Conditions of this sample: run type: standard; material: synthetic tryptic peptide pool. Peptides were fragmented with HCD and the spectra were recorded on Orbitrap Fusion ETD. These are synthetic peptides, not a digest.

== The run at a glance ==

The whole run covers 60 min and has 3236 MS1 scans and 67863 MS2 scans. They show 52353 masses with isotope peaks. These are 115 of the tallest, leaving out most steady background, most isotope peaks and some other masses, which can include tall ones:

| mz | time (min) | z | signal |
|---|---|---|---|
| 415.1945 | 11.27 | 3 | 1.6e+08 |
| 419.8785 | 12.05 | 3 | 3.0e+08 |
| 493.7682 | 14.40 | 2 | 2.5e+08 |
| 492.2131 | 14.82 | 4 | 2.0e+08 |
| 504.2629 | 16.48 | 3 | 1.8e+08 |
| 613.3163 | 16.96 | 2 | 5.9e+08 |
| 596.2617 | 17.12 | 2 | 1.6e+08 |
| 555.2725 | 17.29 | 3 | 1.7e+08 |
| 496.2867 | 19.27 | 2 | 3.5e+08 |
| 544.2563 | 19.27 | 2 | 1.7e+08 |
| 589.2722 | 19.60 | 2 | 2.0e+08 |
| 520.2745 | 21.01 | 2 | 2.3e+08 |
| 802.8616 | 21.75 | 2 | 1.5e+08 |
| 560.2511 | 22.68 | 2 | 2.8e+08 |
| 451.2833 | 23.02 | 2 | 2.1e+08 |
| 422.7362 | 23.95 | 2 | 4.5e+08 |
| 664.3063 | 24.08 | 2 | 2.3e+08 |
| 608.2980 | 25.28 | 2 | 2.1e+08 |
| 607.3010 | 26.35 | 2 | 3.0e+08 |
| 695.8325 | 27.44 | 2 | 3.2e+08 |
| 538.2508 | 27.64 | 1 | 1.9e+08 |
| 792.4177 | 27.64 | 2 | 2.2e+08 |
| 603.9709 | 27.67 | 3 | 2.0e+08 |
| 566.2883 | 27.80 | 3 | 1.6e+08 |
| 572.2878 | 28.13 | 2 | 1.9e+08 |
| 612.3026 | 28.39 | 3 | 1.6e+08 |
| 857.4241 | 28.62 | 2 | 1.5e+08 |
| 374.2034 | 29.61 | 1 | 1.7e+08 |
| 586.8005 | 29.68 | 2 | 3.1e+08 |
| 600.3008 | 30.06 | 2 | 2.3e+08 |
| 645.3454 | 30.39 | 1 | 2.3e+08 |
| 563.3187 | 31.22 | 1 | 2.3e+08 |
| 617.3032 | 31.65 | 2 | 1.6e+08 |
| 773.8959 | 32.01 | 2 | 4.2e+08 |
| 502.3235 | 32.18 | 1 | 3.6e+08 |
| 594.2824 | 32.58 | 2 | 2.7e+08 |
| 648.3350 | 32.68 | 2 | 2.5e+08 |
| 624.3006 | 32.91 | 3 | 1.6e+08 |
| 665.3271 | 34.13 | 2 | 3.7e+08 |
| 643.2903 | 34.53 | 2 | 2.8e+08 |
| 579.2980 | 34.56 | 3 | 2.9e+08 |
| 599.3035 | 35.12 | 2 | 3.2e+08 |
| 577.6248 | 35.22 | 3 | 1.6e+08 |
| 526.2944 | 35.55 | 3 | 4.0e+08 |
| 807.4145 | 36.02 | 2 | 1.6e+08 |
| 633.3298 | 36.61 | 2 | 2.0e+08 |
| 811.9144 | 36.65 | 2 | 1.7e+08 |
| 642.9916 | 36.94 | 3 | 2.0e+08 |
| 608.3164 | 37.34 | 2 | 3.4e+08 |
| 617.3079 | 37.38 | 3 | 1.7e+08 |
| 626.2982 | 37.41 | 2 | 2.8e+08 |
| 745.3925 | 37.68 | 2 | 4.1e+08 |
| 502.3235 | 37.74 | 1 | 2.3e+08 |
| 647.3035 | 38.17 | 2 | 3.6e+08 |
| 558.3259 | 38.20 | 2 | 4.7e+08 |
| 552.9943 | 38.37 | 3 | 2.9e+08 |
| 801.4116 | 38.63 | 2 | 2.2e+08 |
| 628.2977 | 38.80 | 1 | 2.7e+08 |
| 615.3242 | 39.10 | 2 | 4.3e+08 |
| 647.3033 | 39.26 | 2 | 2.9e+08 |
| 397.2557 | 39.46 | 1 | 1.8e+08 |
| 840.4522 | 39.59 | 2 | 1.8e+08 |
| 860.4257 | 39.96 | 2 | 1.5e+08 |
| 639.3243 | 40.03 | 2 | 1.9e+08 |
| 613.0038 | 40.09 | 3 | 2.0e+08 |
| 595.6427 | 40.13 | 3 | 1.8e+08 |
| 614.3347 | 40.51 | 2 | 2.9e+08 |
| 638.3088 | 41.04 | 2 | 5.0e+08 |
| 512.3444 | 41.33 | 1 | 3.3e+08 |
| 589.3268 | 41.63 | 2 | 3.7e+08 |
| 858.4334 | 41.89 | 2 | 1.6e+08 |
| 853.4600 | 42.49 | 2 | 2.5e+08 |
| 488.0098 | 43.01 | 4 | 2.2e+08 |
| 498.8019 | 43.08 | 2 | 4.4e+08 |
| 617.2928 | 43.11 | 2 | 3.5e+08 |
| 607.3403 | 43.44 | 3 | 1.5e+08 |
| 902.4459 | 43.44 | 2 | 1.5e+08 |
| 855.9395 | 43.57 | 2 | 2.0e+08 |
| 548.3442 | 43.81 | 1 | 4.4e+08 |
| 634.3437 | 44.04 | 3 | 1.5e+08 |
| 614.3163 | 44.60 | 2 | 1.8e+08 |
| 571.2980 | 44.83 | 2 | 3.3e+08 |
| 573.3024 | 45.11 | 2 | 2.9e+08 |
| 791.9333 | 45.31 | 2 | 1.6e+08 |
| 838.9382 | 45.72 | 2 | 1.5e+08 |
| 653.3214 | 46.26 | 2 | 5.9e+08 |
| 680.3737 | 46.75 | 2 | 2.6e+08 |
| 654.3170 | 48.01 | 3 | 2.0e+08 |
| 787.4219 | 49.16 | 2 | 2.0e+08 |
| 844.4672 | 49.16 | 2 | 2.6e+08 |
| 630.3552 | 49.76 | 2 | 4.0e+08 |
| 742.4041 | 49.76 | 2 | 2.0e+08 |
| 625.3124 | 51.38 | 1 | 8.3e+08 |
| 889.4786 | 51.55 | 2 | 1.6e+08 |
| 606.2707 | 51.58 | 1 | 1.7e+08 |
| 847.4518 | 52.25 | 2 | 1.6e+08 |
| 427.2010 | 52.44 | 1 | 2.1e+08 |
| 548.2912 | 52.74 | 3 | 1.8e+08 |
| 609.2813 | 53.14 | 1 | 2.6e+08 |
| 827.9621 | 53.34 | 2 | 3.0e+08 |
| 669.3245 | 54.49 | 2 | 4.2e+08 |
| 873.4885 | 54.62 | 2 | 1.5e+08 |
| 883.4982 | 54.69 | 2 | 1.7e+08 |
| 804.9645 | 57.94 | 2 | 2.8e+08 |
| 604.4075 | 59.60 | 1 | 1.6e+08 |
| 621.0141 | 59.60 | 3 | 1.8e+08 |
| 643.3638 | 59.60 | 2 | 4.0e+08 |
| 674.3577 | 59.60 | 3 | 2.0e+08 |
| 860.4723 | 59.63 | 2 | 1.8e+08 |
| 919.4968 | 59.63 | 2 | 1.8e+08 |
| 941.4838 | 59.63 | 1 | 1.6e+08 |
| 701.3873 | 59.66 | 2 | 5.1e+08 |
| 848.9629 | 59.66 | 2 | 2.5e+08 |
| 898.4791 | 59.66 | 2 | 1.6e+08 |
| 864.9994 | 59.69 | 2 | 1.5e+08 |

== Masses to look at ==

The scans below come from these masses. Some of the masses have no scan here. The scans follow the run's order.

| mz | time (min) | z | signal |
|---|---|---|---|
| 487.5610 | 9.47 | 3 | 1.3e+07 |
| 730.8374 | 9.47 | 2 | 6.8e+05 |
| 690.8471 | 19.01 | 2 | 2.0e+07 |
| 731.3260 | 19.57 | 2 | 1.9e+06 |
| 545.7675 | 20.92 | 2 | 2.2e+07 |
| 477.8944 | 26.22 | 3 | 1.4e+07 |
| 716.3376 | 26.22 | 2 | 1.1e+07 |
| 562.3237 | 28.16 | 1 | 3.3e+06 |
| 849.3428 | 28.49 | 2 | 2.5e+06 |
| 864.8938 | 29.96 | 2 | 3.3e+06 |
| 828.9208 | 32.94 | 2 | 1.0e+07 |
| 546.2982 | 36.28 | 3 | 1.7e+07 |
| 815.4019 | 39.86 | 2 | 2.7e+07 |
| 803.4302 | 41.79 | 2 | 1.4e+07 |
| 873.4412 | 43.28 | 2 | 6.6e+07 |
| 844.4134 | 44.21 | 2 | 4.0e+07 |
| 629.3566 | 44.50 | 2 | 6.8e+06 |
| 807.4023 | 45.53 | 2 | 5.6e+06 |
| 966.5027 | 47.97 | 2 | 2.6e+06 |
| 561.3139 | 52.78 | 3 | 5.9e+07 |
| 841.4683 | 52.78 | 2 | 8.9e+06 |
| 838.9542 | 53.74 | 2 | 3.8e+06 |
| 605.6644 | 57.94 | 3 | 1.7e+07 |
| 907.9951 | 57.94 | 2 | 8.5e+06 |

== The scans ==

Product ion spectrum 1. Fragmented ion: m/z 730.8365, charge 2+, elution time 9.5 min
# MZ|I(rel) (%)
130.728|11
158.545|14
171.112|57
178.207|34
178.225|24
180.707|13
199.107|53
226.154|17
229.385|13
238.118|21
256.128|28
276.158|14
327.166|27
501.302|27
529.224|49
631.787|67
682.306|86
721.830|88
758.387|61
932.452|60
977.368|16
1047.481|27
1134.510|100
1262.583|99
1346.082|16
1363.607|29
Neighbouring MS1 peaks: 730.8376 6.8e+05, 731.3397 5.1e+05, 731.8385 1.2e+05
Identified fragments: 276.158: y2, 501.302: y4, 758.387: y6, 932.452: y8, 1047.481: y9, 1134.510: y10, 1262.583: y12, 631.787: y12(2+), 1363.607: y13, 682.306: y13(2+), 199.107: b2, 256.128: b3, 327.166: b4, 529.224: b6, 238.118: b3-H2O, 171.112: a2, 721.830: precursor-H2O(2+), 226.154: int. PK
Plausible peptides: {"PTGASDSSPC[Carbamidomethyl]PKEK": "secure"}

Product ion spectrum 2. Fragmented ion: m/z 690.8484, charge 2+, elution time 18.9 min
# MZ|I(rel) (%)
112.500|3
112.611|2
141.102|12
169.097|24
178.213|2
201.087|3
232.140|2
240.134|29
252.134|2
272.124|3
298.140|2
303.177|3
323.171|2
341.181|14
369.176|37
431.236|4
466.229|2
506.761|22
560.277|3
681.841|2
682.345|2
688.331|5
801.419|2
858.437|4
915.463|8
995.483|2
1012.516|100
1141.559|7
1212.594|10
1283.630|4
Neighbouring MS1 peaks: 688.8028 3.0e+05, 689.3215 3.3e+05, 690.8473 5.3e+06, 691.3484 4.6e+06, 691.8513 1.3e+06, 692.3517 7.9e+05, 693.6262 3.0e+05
Identified fragments: 232.140: y2, 303.177: y3, 431.236: y4, 560.277: y5, 688.331: y6, 801.419: y7, 858.437: y8, 915.463: y9, 1012.516: y10, 506.761: y10(2+), 1141.559: y11, 1212.594: y12, 1283.630: y13, 169.097: b2, 240.134: b3, 369.176: b4, 466.229: b5, 995.483: y10-NH3, 141.102: a2, 341.181: a4, 681.841: precursor-H2O(2+), 201.087: int. AE, 272.124: int. AAE, 298.140: int. AEP, 682.345: precursor-H2O(2+) 13C
Plausible peptides: {"PAAEPGGLQEQAGR": "secure"}

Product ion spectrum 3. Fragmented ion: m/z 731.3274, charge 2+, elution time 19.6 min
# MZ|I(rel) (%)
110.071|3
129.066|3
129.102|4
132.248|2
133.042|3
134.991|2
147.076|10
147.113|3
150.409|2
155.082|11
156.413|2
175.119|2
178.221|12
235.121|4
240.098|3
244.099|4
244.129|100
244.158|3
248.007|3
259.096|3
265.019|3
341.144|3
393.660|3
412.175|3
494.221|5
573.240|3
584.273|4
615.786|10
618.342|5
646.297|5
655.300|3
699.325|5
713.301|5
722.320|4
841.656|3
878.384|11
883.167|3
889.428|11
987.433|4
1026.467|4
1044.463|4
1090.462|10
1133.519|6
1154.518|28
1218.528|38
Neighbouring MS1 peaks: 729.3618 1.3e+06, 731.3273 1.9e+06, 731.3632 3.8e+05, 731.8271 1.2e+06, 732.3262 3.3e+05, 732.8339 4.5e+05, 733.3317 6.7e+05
Identified fragments: 147.076: y2, 244.129: y3, 584.273: y6, 655.300: y7, 889.428: y9, 1133.519: y11, 615.786: y12(2+), 573.240: b6, 878.384: b9, 1090.462: b11, 1218.528: b12, 129.066: y2-H2O, 1026.467: b11-CH4SO, 1154.518: b12-CH4SO, 699.325: precursor-CH4SO(2+), 722.320: precursor-H2O(2+), 155.082: int. GP, 235.121: int. PH, 341.144: int. PDQ, 646.297: int. PHAPDQ, 110.071: imm H
Plausible peptides: {"SSGPPM[Oxidation]PHAPDQPGA": "secure"}

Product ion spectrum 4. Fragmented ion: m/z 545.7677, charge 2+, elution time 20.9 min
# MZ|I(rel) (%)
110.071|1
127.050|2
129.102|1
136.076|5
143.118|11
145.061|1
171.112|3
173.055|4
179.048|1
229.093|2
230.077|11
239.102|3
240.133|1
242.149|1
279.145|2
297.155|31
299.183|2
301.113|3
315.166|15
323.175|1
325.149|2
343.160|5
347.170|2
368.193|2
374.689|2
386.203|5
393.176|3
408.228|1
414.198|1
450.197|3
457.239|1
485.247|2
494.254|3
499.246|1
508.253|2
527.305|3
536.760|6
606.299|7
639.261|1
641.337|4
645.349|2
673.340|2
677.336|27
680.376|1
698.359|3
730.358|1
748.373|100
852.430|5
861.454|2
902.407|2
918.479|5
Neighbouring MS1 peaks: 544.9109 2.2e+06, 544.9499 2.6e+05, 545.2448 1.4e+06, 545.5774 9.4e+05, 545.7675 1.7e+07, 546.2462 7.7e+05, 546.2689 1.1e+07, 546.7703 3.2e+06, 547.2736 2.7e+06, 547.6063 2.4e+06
Identified fragments: 239.102: y2, 393.176: y4, 450.197: y5, 606.299: y6, 677.336: y7, 748.373: y8, 374.689: y8(2+), 861.454: y9, 918.479: y10, 173.055: b2, 230.077: b3, 343.160: b4, 414.198: b5, 641.337: b7, 698.359: b8, 852.430: b10, 508.253: b11(2+), 325.149: b4-H2O, 499.246: b11-H2O(2+), 145.061: a2, 315.166: a4, 386.203: a5, 536.760: precursor-H2O(2+), 143.118: int. GI-CO, 171.112: int. GI, 242.149: int. GIA, 299.183: int. AAR, 136.076: imm Y
Plausible peptides: {"GDGIAARGPGYG": "secure"}

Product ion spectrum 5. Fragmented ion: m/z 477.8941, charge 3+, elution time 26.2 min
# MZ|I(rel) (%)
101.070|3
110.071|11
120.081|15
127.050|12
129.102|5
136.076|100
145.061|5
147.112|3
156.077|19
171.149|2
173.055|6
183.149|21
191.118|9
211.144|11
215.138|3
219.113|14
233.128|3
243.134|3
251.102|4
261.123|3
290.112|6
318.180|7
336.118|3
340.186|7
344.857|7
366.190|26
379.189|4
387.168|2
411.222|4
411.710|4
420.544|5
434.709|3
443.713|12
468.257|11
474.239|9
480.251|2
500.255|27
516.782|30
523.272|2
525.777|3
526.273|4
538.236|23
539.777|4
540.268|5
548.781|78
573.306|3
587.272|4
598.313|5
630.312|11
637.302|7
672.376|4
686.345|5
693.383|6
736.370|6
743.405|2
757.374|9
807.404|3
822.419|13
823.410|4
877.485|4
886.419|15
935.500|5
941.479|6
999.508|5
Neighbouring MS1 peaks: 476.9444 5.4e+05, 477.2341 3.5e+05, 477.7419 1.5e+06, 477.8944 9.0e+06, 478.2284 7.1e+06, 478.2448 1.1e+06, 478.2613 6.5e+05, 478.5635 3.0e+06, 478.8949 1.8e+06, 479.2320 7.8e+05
Identified fragments: 156.077: y1, 587.272: y4, 686.345: y5, 757.374: y6, 379.189: y6(2+), 886.419: y7, 443.713: y7(2+), 999.508: y8, 500.255: y8(2+), 548.781: y9(2+), 366.190: y9(3+), 630.312: y10(2+), 420.544: y10(3+), 173.055: b2, 336.118: b3, 523.272: y4-CH4SO, 693.383: y6-CH4SO, 822.419: y7-CH4SO, 411.710: y7-CH4SO(2+), 434.709: y7-H2O(2+), 935.500: y8-CH4SO, 468.257: y8-CH4SO(2+), 516.782: y9-CH4SO(2+), 539.777: y9-H2O(2+), 540.268: y9-NH3(2+), 598.313: y10-CH4SO(2+), 145.061: a2, 183.149: int. PL-CO, 211.144: int. PL, 215.138: int. LE-CO, 233.128: int. YP-CO, 243.134: int. LE, 261.123: int. YP, 340.186: int. PLE, 411.222: int. PLEA, 101.070: imm Q, 110.071: imm H, 136.076: imm Y, 823.410: y7-CH4SO 13C
Plausible peptides: {"GDYPLEAVRM[Oxidation]QH": "secure"}

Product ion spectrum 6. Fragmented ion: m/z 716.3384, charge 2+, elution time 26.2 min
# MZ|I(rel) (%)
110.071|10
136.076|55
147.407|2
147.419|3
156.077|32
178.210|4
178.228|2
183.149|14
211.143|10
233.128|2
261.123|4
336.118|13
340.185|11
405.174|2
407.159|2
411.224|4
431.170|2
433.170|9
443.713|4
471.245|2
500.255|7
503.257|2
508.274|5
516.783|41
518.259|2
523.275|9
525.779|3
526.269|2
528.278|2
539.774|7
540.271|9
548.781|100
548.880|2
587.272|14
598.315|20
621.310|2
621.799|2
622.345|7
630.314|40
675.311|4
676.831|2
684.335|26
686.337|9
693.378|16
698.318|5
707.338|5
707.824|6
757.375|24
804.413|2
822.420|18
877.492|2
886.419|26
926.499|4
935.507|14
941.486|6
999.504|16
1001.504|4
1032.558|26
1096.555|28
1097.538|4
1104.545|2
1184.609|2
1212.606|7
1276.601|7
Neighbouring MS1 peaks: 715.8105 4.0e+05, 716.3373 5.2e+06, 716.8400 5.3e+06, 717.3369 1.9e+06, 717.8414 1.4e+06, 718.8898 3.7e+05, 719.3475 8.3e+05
The same neutral mass as scan 5, at another charge and at about the same time. The peaks in common include that scan's y5, y6, y7, y7(2+), y8, y8(2+), y9(2+) and y10(2+).
Identified fragments: 156.077: y1, 431.170: y3, 587.272: y4, 686.337: y5, 757.375: y6, 886.419: y7, 443.713: y7(2+), 999.504: y8, 500.255: y8(2+), 1096.555: y9, 548.781: y9(2+), 630.314: y10(2+), 336.118: b3, 433.170: b4, 1001.504: b9, 1276.601: b11, 523.275: y4-CH4SO, 622.345: y5-CH4SO, 693.378: y6-CH4SO, 822.420: y7-CH4SO, 935.507: y8-CH4SO, 1032.558: y9-CH4SO, 516.783: y9-CH4SO(2+), 539.774: y9-H2O(2+), 540.271: y9-NH3(2+), 598.315: y10-CH4SO(2+), 621.310: y10-H2O(2+), 621.799: y10-NH3(2+), 1212.606: b11-CH4SO, 405.174: a4, 684.335: precursor-CH4SO(2+), 707.338: precursor-H2O(2+), 707.824: precursor-NH3(2+), 183.149: int. PL-CO, 211.143: int. PL, 233.128: int. YP-CO, 261.123: int. YP, 340.185: int. PLE, 411.224: int. PLEA, 110.071: imm H, 136.076: imm Y
Plausible peptides: {"GDYPLEAVRM[Oxidation]QH": "secure"}

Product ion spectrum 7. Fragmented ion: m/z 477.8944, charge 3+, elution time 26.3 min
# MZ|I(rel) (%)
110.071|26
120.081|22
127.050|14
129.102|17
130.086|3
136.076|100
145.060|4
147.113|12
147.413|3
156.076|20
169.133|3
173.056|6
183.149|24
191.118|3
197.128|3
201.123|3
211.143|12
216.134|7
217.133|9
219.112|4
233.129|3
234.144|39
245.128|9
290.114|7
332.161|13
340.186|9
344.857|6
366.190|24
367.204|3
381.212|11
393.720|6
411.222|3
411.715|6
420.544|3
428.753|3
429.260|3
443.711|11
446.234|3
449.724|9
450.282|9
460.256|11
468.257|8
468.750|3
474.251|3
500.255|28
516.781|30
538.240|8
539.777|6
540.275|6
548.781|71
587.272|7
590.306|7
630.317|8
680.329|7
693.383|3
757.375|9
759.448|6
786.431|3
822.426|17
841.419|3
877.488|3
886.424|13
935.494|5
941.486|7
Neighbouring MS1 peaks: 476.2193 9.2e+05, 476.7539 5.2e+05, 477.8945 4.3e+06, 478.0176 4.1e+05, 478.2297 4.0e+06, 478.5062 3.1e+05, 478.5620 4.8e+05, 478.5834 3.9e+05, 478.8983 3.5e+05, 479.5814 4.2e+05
The same neutral mass as scan 6, in a different charge state and at about the same time. Shared peaks include that scan's y1, y4, y6, y7, y7(2+), y8(2+), y9(2+) and y10(2+).
Identified fragments: 156.076: y1, 587.272: y4, 757.375: y6, 886.424: y7, 443.711: y7(2+), 500.255: y8(2+), 548.781: y9(2+), 366.190: y9(3+), 630.317: y10(2+), 420.544: y10(3+), 173.056: b2, 693.383: y6-CH4SO, 822.426: y7-CH4SO, 411.715: y7-CH4SO(2+), 935.494: y8-CH4SO, 468.257: y8-CH4SO(2+), 516.781: y9-CH4SO(2+), 539.777: y9-H2O(2+), 540.275: y9-NH3(2+), 145.060: a2, 183.149: int. PL-CO, 211.143: int. PL, 340.186: int. PLE, 411.222: int. PLEA, 474.251: int. AVRM[Oxidation], 110.071: imm H, 136.076: imm Y, 468.750: y8-CH4SO(2+) 13C
Plausible peptides: {"GDYPLEAVRM[Oxidation]QH": "secure"}

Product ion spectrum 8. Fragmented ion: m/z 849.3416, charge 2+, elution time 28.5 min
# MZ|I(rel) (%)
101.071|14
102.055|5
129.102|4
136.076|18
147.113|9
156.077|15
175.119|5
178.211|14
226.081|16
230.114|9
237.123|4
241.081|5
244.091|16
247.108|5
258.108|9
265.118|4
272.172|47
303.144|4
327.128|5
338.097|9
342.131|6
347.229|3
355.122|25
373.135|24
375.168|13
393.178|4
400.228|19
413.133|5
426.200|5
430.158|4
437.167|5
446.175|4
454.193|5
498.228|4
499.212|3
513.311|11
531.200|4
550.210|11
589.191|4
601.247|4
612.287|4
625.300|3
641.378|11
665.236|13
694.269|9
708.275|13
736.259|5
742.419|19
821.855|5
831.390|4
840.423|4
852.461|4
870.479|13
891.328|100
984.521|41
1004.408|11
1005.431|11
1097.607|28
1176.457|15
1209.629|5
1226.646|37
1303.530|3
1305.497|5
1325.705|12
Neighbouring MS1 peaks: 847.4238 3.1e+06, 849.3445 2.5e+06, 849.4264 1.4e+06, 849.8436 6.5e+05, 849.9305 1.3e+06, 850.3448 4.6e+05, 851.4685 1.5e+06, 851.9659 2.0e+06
Identified fragments: 156.077: y1, 303.144: y2, 550.210: y4, 665.236: y5, 891.328: y7, 446.175: y7(2+), 1004.408: y8, 1176.457: y10, 1305.497: y11, 265.118: b2, 393.178: b3, 694.269: b6, 437.167: y7-H2O(2+), 708.275: y12-H2O(2+), 247.108: b2-H2O, 375.168: b3-H2O, 237.123: a2, 342.131: int. PED, 430.158: int. QEGD, 589.191: int. PEDSC[Carbamidomethyl], 736.259: int. PEDSC[Carbamidomethyl]F, 101.071: imm Q, 102.055: imm E, 136.076: imm Y
Plausible peptides: {"YTQEGDIPEDSC[Carbamidomethyl]FH": "secure"}

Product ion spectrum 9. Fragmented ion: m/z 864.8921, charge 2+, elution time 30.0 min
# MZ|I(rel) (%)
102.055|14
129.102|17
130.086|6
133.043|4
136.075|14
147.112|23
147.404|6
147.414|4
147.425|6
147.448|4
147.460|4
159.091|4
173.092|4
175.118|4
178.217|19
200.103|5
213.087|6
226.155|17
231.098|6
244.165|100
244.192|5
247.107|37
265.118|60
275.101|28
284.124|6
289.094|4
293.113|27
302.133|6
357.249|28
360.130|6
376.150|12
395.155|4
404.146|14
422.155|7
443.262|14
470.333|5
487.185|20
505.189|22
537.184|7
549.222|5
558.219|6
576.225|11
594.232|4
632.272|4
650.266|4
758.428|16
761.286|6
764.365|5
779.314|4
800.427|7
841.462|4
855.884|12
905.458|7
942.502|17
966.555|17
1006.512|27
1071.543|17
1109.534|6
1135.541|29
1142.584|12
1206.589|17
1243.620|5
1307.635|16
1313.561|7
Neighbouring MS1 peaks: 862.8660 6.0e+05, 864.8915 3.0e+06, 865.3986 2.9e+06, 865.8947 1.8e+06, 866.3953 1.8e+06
Identified fragments: 147.112: y1, 244.165: y2, 357.249: y3, 470.333: y4, 758.428: y6, 905.458: y7, 1006.512: y8, 1135.541: y9, 1206.589: y10, 1307.635: y11, 293.113: b2, 422.155: b3, 129.102: y1-H2O, 130.086: y1-NH3, 226.155: y2-H2O, 841.462: y7-CH4SO, 942.502: y8-CH4SO, 1071.543: y9-CH4SO, 1142.584: y10-CH4SO, 1243.620: y11-CH4SO, 275.101: b2-H2O, 404.146: b3-H2O, 505.189: b4-H2O, 576.225: b5-H2O, 102.055: a1, 265.118: a2, 855.884: precursor-H2O(2+), 173.092: int. TA, 213.087: int. ET-H2O, 231.098: int. ET, 284.124: int. ETA-H2O, 289.094: int. C[Carbamidomethyl]Q, 302.133: int. ETA, 537.184: int. TM[Oxidation]C[Carbamidomethyl]Q, 549.222: int. M[Oxidation]C[Carbamidomethyl]QI, 133.043: imm C(cam), 136.075: imm Y
Plausible peptides: {"EYETAETM[Oxidation]C[Carbamidomethyl]QILPK": "secure"}

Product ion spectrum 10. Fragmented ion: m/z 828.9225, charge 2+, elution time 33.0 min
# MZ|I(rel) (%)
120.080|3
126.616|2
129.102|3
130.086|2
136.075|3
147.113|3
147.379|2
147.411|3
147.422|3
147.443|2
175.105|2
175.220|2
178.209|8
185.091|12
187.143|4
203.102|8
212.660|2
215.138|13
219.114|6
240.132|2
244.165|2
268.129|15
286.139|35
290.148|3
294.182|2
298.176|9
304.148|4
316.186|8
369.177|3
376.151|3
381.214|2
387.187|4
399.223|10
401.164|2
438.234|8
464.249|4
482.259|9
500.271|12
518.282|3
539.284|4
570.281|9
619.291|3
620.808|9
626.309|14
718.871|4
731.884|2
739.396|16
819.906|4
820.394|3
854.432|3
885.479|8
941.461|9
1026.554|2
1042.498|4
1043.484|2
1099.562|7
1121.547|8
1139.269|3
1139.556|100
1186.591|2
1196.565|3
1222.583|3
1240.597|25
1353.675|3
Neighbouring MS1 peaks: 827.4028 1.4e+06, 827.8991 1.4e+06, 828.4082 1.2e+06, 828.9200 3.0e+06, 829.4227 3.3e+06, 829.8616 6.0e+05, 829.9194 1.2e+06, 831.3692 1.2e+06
Identified fragments: 147.113: y1, 294.182: y2, 381.214: y3, 438.234: y4, 539.284: y5, 626.309: y6, 739.396: y7, 854.432: y8, 941.461: y9, 1042.498: y10, 1139.556: y11, 570.281: y11(2+), 1240.597: y12, 620.808: y12(2+), 1353.675: y13, 203.102: b2, 304.148: b3, 518.282: b5, 129.102: y1-H2O, 130.086: y1-NH3, 1121.547: y11-H2O, 1222.583: y12-H2O, 718.871: y14-H2O(2+), 185.091: b2-H2O, 286.139: b3-H2O, 399.223: b4-H2O, 500.271: b5-H2O, 175.105: a2, 819.906: precursor-H2O(2+), 820.394: precursor-NH3(2+), 187.143: int. TL-CO, 215.138: int. TL, 298.176: int. TTL-H2O, 316.186: int. TTL, 387.187: int. TPTS, 401.164: int. PTSD, 120.080: imm F, 1043.484: y10 13C
Plausible peptides: {"TTTLTPTSDISTGSFK": "secure"}

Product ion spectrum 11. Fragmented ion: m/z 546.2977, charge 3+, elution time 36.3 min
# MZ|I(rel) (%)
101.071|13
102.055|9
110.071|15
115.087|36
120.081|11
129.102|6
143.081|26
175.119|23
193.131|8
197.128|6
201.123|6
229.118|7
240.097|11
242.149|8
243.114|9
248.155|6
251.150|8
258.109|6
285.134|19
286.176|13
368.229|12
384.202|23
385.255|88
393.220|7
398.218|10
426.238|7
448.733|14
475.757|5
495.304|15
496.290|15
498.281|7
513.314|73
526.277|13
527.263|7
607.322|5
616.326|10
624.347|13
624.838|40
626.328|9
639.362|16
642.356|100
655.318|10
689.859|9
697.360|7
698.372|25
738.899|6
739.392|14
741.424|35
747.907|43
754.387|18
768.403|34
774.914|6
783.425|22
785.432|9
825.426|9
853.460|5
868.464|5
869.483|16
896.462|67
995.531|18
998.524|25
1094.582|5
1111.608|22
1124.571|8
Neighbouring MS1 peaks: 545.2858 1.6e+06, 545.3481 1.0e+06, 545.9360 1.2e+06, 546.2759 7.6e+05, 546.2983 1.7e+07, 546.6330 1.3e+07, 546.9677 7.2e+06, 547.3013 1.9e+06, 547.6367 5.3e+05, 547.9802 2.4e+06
Identified fragments: 175.119: y1, 385.255: y3, 193.131: y3(2+), 513.314: y4, 642.356: y5, 741.424: y6, 869.483: y7, 998.524: y8, 1111.608: y9, 624.838: y10(2+), 698.372: y11(2+), 747.907: y12(2+), 783.425: y13(2+), 143.081: b2, 242.149: b3, 526.277: b5, 639.362: b6, 768.403: b7, 896.462: b8, 448.733: b8(2+), 995.531: b9, 1124.571: b10, 368.229: y3-NH3, 495.304: y4-H2O, 496.290: y4-NH3, 624.347: y5-H2O, 426.238: y7-H2O(2+), 1094.582: y9-NH3, 616.326: y10-NH3(2+), 689.859: y11-NH3(2+), 738.899: y12-H2O(2+), 739.392: y12-NH3(2+), 774.914: y13-NH3(2+), 115.087: a2, 498.281: a5, 868.464: a8, 201.123: int. VE-CO, 229.118: int. VE, 240.097: int. EQ-H2O, 251.150: int. HL, 258.109: int. EQ, 285.134: int. FH, 384.202: int. VFH, 398.218: int. FHL, 527.263: int. FHLE, 101.071: imm Q, 102.055: imm E, 110.071: imm H, 120.081: imm F
Plausible peptides: {"AAVFHLEQVEQPLR": "secure"}

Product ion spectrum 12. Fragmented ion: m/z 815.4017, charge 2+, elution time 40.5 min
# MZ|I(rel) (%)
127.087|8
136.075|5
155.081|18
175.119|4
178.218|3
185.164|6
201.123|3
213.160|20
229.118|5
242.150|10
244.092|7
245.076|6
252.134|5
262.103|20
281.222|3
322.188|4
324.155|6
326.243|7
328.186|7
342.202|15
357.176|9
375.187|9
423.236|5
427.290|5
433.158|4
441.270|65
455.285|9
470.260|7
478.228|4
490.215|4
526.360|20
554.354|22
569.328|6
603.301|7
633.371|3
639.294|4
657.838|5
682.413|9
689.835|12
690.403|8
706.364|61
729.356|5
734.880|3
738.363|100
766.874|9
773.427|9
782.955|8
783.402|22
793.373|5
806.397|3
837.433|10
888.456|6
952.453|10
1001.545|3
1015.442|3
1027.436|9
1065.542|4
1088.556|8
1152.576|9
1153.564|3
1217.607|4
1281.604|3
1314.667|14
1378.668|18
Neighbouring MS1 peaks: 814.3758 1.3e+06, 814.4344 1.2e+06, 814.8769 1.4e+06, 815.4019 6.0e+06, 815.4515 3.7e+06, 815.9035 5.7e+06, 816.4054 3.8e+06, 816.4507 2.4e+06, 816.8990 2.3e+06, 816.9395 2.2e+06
Identified fragments: 175.119: y1, 322.188: y2, 423.236: y3, 633.371: y5, 837.433: y7, 952.453: y8, 1065.542: y9, 1152.576: y10, 1281.604: y11, 1378.668: y12, 689.835: y12(2+), 738.363: y13(2+), 766.874: y14(2+), 155.081: b2, 252.134: b3, 478.228: b5, 793.373: b8, 773.427: y7-CH4SO, 888.456: y8-CH4SO, 1001.545: y9-CH4SO, 1217.607: y11-CH4SO, 1314.667: y12-CH4SO, 657.838: y12-CH4SO(2+), 706.364: y13-CH4SO(2+), 729.356: y13-H2O(2+), 734.880: y14-CH4SO(2+), 127.087: a2, 783.402: precursor-CH4SO(2+), 806.397: precursor-H2O(2+), 324.155: int. PPE, 639.294: int. PPESLD, 1153.564: y10 13C
Plausible peptides: {"PGPPESLDM[Oxidation]GPLTFR": "secure"}

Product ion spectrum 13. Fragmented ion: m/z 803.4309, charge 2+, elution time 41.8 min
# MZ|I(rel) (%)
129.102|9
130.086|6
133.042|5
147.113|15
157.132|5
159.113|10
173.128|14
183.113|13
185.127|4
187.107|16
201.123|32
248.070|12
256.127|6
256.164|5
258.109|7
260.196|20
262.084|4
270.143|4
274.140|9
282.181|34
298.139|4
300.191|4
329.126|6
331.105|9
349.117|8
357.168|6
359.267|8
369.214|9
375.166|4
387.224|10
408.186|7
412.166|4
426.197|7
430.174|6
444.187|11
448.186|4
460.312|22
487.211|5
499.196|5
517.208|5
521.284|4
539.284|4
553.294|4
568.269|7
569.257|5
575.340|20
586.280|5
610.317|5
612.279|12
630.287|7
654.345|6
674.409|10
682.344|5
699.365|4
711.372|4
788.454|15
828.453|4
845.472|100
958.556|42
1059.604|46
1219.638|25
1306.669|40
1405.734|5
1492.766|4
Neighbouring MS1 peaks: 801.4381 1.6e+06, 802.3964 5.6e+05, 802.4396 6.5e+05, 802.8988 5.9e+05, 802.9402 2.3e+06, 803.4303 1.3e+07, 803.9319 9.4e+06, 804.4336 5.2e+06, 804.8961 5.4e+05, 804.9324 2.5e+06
Identified fragments: 147.113: y1, 260.196: y2, 359.267: y3, 460.312: y4, 575.340: y5, 674.409: y6, 788.454: y7, 845.472: y8, 958.556: y9, 1059.604: y10, 1219.638: y11, 610.317: y11(2+), 1306.669: y12, 1405.734: y13, 1492.766: y14, 201.123: b2, 300.191: b3, 387.224: b4, 129.102: y1-H2O, 130.086: y1-NH3, 828.453: y8-NH3, 183.113: b2-H2O, 282.181: b3-H2O, 369.214: b4-H2O, 630.287: b6-H2O, 173.128: a2, 159.113: int. SV-CO, 187.107: int. SV, 248.070: int. SC[Carbamidomethyl], 256.127: int. SVS-H2O, 262.084: int. C[Carbamidomethyl]T, 274.140: int. SVS, 331.105: int. SC[Carbamidomethyl]T-H2O, 349.117: int. SC[Carbamidomethyl]T, 375.166: int. C[Carbamidomethyl]TI, 448.186: int. VSC[Carbamidomethyl]T, 133.042: imm C(cam)
Plausible peptides: {"ISVSC[Carbamidomethyl]TIGNVDTVLK": "secure"}

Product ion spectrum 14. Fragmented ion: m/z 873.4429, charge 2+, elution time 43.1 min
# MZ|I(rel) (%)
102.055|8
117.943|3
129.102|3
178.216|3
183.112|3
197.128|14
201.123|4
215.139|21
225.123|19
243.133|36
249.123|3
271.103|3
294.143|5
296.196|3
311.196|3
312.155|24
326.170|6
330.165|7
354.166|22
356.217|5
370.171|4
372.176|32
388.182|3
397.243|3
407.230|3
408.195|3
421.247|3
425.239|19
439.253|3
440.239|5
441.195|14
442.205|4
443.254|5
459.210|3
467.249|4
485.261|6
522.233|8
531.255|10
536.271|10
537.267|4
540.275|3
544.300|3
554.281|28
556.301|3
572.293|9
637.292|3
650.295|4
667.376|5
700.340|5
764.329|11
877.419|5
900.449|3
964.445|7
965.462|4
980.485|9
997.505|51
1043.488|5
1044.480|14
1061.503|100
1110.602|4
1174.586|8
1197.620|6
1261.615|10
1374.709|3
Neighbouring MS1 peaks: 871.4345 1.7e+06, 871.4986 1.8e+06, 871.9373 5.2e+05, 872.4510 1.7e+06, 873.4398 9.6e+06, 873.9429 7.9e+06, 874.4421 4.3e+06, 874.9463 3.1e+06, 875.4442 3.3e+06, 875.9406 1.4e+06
Identified fragments: 408.195: y3, 522.233: y4, 650.295: y5, 764.329: y6, 877.419: y7, 964.445: y8, 1061.503: y9, 531.255: y9(2+), 1174.586: y10, 1261.615: y11, 1374.709: y12, 243.133: b2, 372.176: b3, 485.261: b4, 572.293: b5, 129.102: y1-H2O, 700.340: y6-CH4SO, 900.449: y8-CH4SO, 997.505: y9-CH4SO, 1043.488: y9-H2O, 1044.480: y9-NH3, 1110.602: y10-CH4SO, 1197.620: y11-CH4SO, 225.123: b2-H2O, 354.166: b3-H2O, 467.249: b4-H2O, 554.281: b5-H2O, 102.055: a1, 215.139: a2, 544.300: a5, 183.112: int. LS-H2O, 201.123: int. LS, 312.155: int. ELS-H2O, 330.165: int. ELS, 356.217: int. LEL, 443.254: int. LELS, 540.275: int. PSLNQ, 965.462: y8 13C
Plausible peptides: {"ELELSLPSLNQNM[Oxidation]NK": "secure"}

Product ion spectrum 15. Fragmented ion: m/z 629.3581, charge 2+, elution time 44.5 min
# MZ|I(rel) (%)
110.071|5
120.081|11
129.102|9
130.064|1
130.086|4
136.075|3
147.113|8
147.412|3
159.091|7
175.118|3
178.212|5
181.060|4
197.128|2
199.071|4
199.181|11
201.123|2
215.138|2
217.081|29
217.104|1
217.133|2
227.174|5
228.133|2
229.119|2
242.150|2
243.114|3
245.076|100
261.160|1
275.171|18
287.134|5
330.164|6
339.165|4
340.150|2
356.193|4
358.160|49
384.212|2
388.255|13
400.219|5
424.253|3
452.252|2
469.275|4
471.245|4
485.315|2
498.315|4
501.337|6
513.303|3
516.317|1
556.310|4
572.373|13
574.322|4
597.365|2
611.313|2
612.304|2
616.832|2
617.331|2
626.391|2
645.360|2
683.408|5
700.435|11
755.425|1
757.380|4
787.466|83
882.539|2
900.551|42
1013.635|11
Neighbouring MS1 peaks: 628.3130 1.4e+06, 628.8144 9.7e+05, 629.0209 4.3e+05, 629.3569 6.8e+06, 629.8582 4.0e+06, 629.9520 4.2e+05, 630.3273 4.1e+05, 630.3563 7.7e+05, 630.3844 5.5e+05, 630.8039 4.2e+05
Identified fragments: 147.113: y1, 275.171: y3, 388.255: y4, 501.337: y5, 572.373: y6, 700.435: y7, 787.466: y8, 900.551: y9, 1013.635: y10, 245.076: b2, 358.160: b3, 471.245: b4, 757.380: b7, 129.102: y1-H2O, 130.086: y1-NH3, 201.123: y2-NH3, 683.408: y7-NH3, 882.539: y9-H2O, 498.315: y10-H2O(2+), 340.150: b3-H2O, 217.081: a2, 330.164: a3, 199.181: int. LL-CO, 227.174: int. LL, 242.150: int. LGA, 287.134: int. SQA, 400.219: int. LSQA
Plausible peptides: {"DELLSQALLGAK": "secure"}

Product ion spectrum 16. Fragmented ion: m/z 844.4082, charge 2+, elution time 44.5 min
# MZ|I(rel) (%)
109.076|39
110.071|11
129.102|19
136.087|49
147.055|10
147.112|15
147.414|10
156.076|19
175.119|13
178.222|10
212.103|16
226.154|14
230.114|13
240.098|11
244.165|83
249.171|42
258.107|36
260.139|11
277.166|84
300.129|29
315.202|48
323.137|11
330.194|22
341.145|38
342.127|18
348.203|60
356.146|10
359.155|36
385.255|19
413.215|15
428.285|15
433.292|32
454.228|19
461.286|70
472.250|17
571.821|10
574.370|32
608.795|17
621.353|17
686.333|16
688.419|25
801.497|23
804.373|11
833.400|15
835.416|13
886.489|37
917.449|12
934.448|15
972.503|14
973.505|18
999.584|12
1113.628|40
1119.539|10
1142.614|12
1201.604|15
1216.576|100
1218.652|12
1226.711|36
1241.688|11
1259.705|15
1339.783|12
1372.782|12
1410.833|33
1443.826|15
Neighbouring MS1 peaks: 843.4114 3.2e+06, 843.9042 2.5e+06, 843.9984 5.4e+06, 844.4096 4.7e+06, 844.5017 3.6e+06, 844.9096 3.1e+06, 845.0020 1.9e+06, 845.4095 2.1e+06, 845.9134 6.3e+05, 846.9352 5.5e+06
Identified fragments: 156.076: y1, 300.129: y3, 413.215: y4, 686.333: y6, 833.400: y7, 934.448: y8, 1119.539: y10, 1216.576: y11, 608.795: y11(2+), 258.107: b2, 359.155: b3, 472.250: b4, 240.098: b2-H2O, 341.145: b3-H2O, 342.127: b3-NH3, 454.228: b4-H2O, 230.114: a2, 835.416: precursor-H2O(2+), 110.071: imm H
Plausible peptides: {"QETLPNATFC[Carbamidomethyl]LISGH": "secure"}

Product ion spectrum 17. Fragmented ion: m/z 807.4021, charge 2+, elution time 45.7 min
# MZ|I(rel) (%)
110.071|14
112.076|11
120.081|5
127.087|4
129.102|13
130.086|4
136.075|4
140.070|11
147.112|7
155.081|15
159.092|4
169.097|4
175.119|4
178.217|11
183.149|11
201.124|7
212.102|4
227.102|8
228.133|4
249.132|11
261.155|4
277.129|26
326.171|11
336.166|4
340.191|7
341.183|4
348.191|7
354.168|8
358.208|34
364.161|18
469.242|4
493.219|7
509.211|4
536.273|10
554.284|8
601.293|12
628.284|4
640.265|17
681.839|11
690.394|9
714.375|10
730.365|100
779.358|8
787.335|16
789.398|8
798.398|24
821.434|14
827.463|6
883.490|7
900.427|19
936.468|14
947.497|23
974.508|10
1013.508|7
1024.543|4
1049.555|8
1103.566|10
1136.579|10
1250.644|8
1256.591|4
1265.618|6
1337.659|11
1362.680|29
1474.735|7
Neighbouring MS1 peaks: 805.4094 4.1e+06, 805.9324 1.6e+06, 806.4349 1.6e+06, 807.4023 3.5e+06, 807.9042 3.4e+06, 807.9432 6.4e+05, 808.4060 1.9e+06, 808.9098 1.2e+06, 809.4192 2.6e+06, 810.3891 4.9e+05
Relative to scan 12, this peptide measures about 16.00 Da lighter. The peaks in common include that scan's b2 and y1. Shifted by that mass: scan 12's y7 to 821.434, y8 to 936.468, y9 to 1049.555, y10 to 1136.579, y11 to 1265.618.
Identified fragments: 175.119: y1, 690.394: y6, 821.434: y7, 936.468: y8, 1049.555: y9, 1136.579: y10, 1265.618: y11, 1362.680: y12, 681.839: y12(2+), 730.365: y13(2+), 155.081: b2, 127.087: a2, 798.398: precursor-H2O(2+), 120.081: imm F
Plausible peptides: {"PGPPESLDMGPLTFR": "secure"}

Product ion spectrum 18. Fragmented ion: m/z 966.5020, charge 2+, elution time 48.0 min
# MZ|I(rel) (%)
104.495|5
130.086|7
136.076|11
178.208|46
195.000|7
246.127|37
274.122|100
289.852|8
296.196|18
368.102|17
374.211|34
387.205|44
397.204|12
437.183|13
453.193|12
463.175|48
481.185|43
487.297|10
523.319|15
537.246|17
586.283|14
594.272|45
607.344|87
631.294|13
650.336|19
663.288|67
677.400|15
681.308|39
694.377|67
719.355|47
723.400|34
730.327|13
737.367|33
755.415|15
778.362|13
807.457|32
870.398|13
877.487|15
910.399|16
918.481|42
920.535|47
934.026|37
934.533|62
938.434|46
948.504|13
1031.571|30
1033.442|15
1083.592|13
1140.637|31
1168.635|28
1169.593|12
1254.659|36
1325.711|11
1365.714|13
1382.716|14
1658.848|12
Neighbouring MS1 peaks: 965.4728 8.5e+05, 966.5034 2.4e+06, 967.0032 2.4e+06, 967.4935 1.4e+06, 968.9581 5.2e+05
Identified fragments: 397.204: y3, 607.344: y5, 694.377: y6, 807.457: y7, 920.535: y8, 1083.592: y9, 1140.637: y10, 1254.659: y11, 1382.716: y12, 1658.848: y14, 274.122: b2, 387.205: b3, 130.086: y1-NH3, 1365.714: y12-NH3, 246.127: a2, 437.183: int. C[Carbamidomethyl]LY, 136.076: imm Y
Plausible peptides: {"IC[Carbamidomethyl]LYQNGYILSPLSYK": "secure"}

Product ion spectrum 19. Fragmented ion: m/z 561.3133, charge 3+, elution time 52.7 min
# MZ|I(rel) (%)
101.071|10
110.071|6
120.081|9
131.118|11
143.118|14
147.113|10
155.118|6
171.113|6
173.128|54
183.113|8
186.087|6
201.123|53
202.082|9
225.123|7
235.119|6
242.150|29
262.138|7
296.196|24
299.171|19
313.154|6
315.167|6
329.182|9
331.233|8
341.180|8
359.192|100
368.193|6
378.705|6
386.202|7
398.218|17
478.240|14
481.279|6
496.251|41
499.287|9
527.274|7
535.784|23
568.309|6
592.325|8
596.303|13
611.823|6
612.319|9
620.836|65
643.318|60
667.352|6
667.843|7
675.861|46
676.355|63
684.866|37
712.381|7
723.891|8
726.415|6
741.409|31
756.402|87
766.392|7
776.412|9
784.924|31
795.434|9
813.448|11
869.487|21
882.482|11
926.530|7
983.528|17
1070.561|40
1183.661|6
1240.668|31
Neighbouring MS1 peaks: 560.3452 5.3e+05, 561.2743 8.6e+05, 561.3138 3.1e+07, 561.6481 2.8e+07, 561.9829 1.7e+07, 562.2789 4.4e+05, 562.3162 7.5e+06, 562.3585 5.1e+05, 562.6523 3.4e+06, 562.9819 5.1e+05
Identified fragments: 147.113: y1, 262.138: y2, 359.192: y3, 496.251: y4, 643.318: y5, 756.402: y6, 378.705: y6(2+), 869.487: y7, 983.528: y8, 1070.561: y9, 535.784: y9(2+), 592.325: y10(2+), 1240.668: y11, 620.836: y11(2+), 684.866: y12(2+), 741.409: y13(2+), 784.924: y14(2+), 201.123: b2, 499.287: b5, 813.448: b8, 926.530: b9, 341.180: y3-H2O, 478.240: y4-H2O, 313.154: y5-H2O(2+), 527.274: y9-NH3(2+), 612.319: y11-NH3(2+), 675.861: y12-H2O(2+), 676.355: y12-NH3(2+), 776.412: y14-NH3(2+), 183.113: b2-H2O, 296.196: b3-H2O, 481.279: b5-H2O, 795.434: b8-H2O, 173.128: a2, 143.118: int. GL-CO, 171.113: int. GL, 186.087: int. QG, 202.082: int. SN, 235.119: int. HP, 242.150: int. LQ, 299.171: int. LQG, 315.167: int. LSN, 329.182: int. SLQ, 386.202: int. SLQG, 398.218: int. LFH, 101.071: imm Q, 110.071: imm H, 120.081: imm F
Plausible peptides: {"LSLQGLSNILFHPDK": "secure"}

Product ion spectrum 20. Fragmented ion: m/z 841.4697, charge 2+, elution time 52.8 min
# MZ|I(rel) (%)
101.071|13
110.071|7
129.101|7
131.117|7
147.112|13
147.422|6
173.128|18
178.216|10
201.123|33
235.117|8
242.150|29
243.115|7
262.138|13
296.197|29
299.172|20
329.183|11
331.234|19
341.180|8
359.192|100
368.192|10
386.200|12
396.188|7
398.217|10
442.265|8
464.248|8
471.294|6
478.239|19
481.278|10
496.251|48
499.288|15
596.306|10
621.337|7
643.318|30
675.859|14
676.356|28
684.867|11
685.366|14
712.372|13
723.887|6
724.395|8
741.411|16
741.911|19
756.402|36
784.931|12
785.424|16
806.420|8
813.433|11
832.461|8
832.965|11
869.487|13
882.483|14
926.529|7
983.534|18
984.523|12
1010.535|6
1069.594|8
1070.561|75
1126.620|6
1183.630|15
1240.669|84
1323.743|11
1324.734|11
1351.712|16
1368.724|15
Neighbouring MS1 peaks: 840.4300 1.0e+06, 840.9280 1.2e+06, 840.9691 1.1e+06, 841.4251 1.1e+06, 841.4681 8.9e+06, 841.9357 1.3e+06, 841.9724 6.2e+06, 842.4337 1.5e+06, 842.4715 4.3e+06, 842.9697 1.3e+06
Same neutral mass as scan 19, in a different charge state and at about the same time. Shared peaks include that scan's y6, y7, y8, y9, y11, y12(2+), y13(2+) and y14(2+).
Identified fragments: 147.112: y1, 262.138: y2, 359.192: y3, 496.251: y4, 643.318: y5, 756.402: y6, 869.487: y7, 983.534: y8, 1070.561: y9, 1240.669: y11, 1368.724: y12, 684.867: y12(2+), 741.411: y13(2+), 784.931: y14(2+), 201.123: b2, 442.265: b4, 499.288: b5, 926.529: b9, 1323.743: b12, 129.101: y1-H2O, 341.180: y3-H2O, 478.239: y4-H2O, 675.859: y12-H2O(2+), 676.356: y12-NH3(2+), 296.197: b3-H2O, 481.278: b5-H2O, 173.128: a2, 471.294: a5, 832.461: precursor-H2O(2+), 235.117: int. HP, 242.150: int. LQ, 299.172: int. LQG, 329.183: int. SLQ, 386.200: int. SLQG, 398.217: int. LFH, 101.071: imm Q, 110.071: imm H, 685.366: y12(2+) 13C, 741.911: y13(2+) 13C, 785.424: y14(2+) 13C, 832.965: precursor-H2O(2+) 13C, 984.523: y8 13C, 1324.734: b12 13C
Plausible peptides: {"LSLQGLSNILFHPDK": "secure"}

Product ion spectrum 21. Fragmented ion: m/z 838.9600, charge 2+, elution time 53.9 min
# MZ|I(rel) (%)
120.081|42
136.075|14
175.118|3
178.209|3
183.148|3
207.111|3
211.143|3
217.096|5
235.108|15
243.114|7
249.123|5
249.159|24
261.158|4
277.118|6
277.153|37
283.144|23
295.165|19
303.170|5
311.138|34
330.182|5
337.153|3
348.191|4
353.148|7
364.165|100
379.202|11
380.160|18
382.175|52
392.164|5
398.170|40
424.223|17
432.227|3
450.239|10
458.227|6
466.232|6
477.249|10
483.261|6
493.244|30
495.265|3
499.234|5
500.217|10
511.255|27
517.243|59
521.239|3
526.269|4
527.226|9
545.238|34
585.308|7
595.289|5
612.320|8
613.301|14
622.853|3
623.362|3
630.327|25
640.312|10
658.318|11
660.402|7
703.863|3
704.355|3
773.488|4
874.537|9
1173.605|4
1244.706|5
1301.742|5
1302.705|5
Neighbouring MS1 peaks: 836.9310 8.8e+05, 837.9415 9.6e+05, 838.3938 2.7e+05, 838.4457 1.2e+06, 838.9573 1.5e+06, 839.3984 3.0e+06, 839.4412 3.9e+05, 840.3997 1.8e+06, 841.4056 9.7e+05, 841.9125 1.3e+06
Identified fragments: none
Plausible peptides: no reliable match

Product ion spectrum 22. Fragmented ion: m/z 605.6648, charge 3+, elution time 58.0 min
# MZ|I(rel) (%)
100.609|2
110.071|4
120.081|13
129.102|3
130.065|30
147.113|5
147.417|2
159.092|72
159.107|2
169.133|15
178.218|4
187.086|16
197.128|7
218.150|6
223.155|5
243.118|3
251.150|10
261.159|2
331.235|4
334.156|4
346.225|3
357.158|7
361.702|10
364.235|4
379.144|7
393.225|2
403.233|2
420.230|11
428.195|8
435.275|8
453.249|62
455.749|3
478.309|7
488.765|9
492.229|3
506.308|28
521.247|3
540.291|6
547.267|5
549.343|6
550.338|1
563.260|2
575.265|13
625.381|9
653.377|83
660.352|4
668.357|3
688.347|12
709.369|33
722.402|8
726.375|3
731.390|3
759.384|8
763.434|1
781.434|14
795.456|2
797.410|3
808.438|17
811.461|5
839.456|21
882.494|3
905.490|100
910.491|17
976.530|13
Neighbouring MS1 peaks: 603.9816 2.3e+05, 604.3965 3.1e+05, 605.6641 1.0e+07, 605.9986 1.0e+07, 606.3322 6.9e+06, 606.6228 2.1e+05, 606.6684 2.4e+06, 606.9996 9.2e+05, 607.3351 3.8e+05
Identified fragments: 147.113: y1, 218.150: y2, 331.235: y3, 549.343: y5, 709.369: y6, 808.438: y7, 905.490: y8, 453.249: y8(2+), 976.530: y9, 488.765: y9(2+), 726.375: y13(2+), 251.150: b2, 364.235: b3, 435.275: b4, 506.308: b5, 653.377: b6, 839.456: b7, 420.230: b7(2+), 910.491: b8, 455.749: b8(2+), 129.102: y1-H2O, 346.225: b3-H2O, 223.155: a2, 478.309: a5, 625.381: a6, 811.461: a7, 882.494: a8, 169.133: int. PV-CO, 197.128: int. PV, 261.159: int. FL, 334.156: int. FW, 357.158: int. PVC[Carbamidomethyl], 379.144: int. C[Carbamidomethyl]AF, 403.233: int. IAAF, 428.195: int. APVC[Carbamidomethyl], 492.229: int. C[Carbamidomethyl]AFL, 575.265: int. PVC[Carbamidomethyl]AF, 688.347: int. PVC[Carbamidomethyl]AFL, 110.071: imm H, 120.081: imm F, 159.092: imm W, 550.338: y5 13C
Plausible peptides: {"HLIAAFWAPVC[Carbamidomethyl]AFLAK": "secure"}

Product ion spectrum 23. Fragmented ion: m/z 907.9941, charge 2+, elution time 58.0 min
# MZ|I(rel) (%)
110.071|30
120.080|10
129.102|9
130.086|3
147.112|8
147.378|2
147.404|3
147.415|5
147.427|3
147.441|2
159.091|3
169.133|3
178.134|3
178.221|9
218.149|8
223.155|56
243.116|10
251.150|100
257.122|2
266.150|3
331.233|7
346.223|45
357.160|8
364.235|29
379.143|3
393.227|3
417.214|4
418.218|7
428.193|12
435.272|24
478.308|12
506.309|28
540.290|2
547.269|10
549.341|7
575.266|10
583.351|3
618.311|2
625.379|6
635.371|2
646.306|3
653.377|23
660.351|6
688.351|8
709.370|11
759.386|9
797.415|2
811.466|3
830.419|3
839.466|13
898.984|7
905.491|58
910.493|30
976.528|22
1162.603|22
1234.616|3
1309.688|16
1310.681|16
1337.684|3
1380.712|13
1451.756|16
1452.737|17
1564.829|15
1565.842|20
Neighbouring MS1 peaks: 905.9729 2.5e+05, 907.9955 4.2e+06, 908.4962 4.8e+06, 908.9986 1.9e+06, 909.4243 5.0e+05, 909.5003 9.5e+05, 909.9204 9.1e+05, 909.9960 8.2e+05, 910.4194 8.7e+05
Same neutral mass as scan 22, in a different charge state and at about the same time. The peaks in common include scan 22's b8, y1, y2, y3, y5, y6, y8 and y9.
Identified fragments: 147.112: y1, 218.149: y2, 331.233: y3, 478.308: y4, 549.341: y5, 709.370: y6, 905.491: y8, 976.528: y9, 1162.603: y10, 1309.688: y11, 1380.712: y12, 1451.756: y13, 1564.829: y14, 251.150: b2, 364.235: b3, 435.272: b4, 506.309: b5, 653.377: b6, 839.466: b7, 910.493: b8, 1337.684: b12, 129.102: y1-H2O, 130.086: y1-NH3, 346.223: b3-H2O, 635.371: b6-H2O, 223.155: a2, 625.379: a6, 811.466: a7, 898.984: precursor-H2O(2+), 357.160: int. PVC[Carbamidomethyl], 379.143: int. C[Carbamidomethyl]AF, 428.193: int. APVC[Carbamidomethyl], 575.266: int. PVC[Carbamidomethyl]AF, 688.351: int. PVC[Carbamidomethyl]AFL, 110.071: imm H, 120.080: imm F, 159.091: imm W, 1310.681: y11 13C, 1452.737: y13 13C, 1565.842: y14 13C
Plausible peptides: {"HLIAAFWAPVC[Carbamidomethyl]AFLAK": "secure"}

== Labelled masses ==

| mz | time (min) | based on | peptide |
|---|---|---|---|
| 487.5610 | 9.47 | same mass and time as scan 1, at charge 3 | PTGASDSSPC[Carbamidomethyl]PKEK |
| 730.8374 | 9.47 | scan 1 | PTGASDSSPC[Carbamidomethyl]PKEK |
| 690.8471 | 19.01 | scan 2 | PAAEPGGLQEQAGR |
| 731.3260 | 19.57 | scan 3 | SSGPPM[Oxidation]PHAPDQPGA |
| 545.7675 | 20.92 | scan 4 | GDGIAARGPGYG |
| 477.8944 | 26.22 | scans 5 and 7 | GDYPLEAVRM[Oxidation]QH |
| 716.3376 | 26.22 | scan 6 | GDYPLEAVRM[Oxidation]QH |
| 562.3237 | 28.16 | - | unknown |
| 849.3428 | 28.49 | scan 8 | YTQEGDIPEDSC[Carbamidomethyl]FH |
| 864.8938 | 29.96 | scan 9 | EYETAETM[Oxidation]C[Carbamidomethyl]QILPK |
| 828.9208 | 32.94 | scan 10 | TTTLTPTSDISTGSFK |
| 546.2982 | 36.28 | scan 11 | AAVFHLEQVEQPLR |
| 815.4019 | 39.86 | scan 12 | PGPPESLDM[Oxidation]GPLTFR |
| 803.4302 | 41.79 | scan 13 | ISVSC[Carbamidomethyl]TIGNVDTVLK |
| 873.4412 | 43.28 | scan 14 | ELELSLPSLNQNM[Oxidation]NK |
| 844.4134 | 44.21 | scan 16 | QETLPNATFC[Carbamidomethyl]LISGH |
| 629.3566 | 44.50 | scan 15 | DELLSQALLGAK |
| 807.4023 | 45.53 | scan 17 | PGPPESLDMGPLTFR |
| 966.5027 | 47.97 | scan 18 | IC[Carbamidomethyl]LYQNGYILSPLSYK |
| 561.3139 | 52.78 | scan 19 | LSLQGLSNILFHPDK |
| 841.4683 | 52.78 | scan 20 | LSLQGLSNILFHPDK |
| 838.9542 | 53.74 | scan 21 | unknown |
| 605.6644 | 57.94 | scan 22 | HLIAAFWAPVC[Carbamidomethyl]AFLAK |
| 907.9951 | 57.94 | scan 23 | HLIAAFWAPVC[Carbamidomethyl]AFLAK |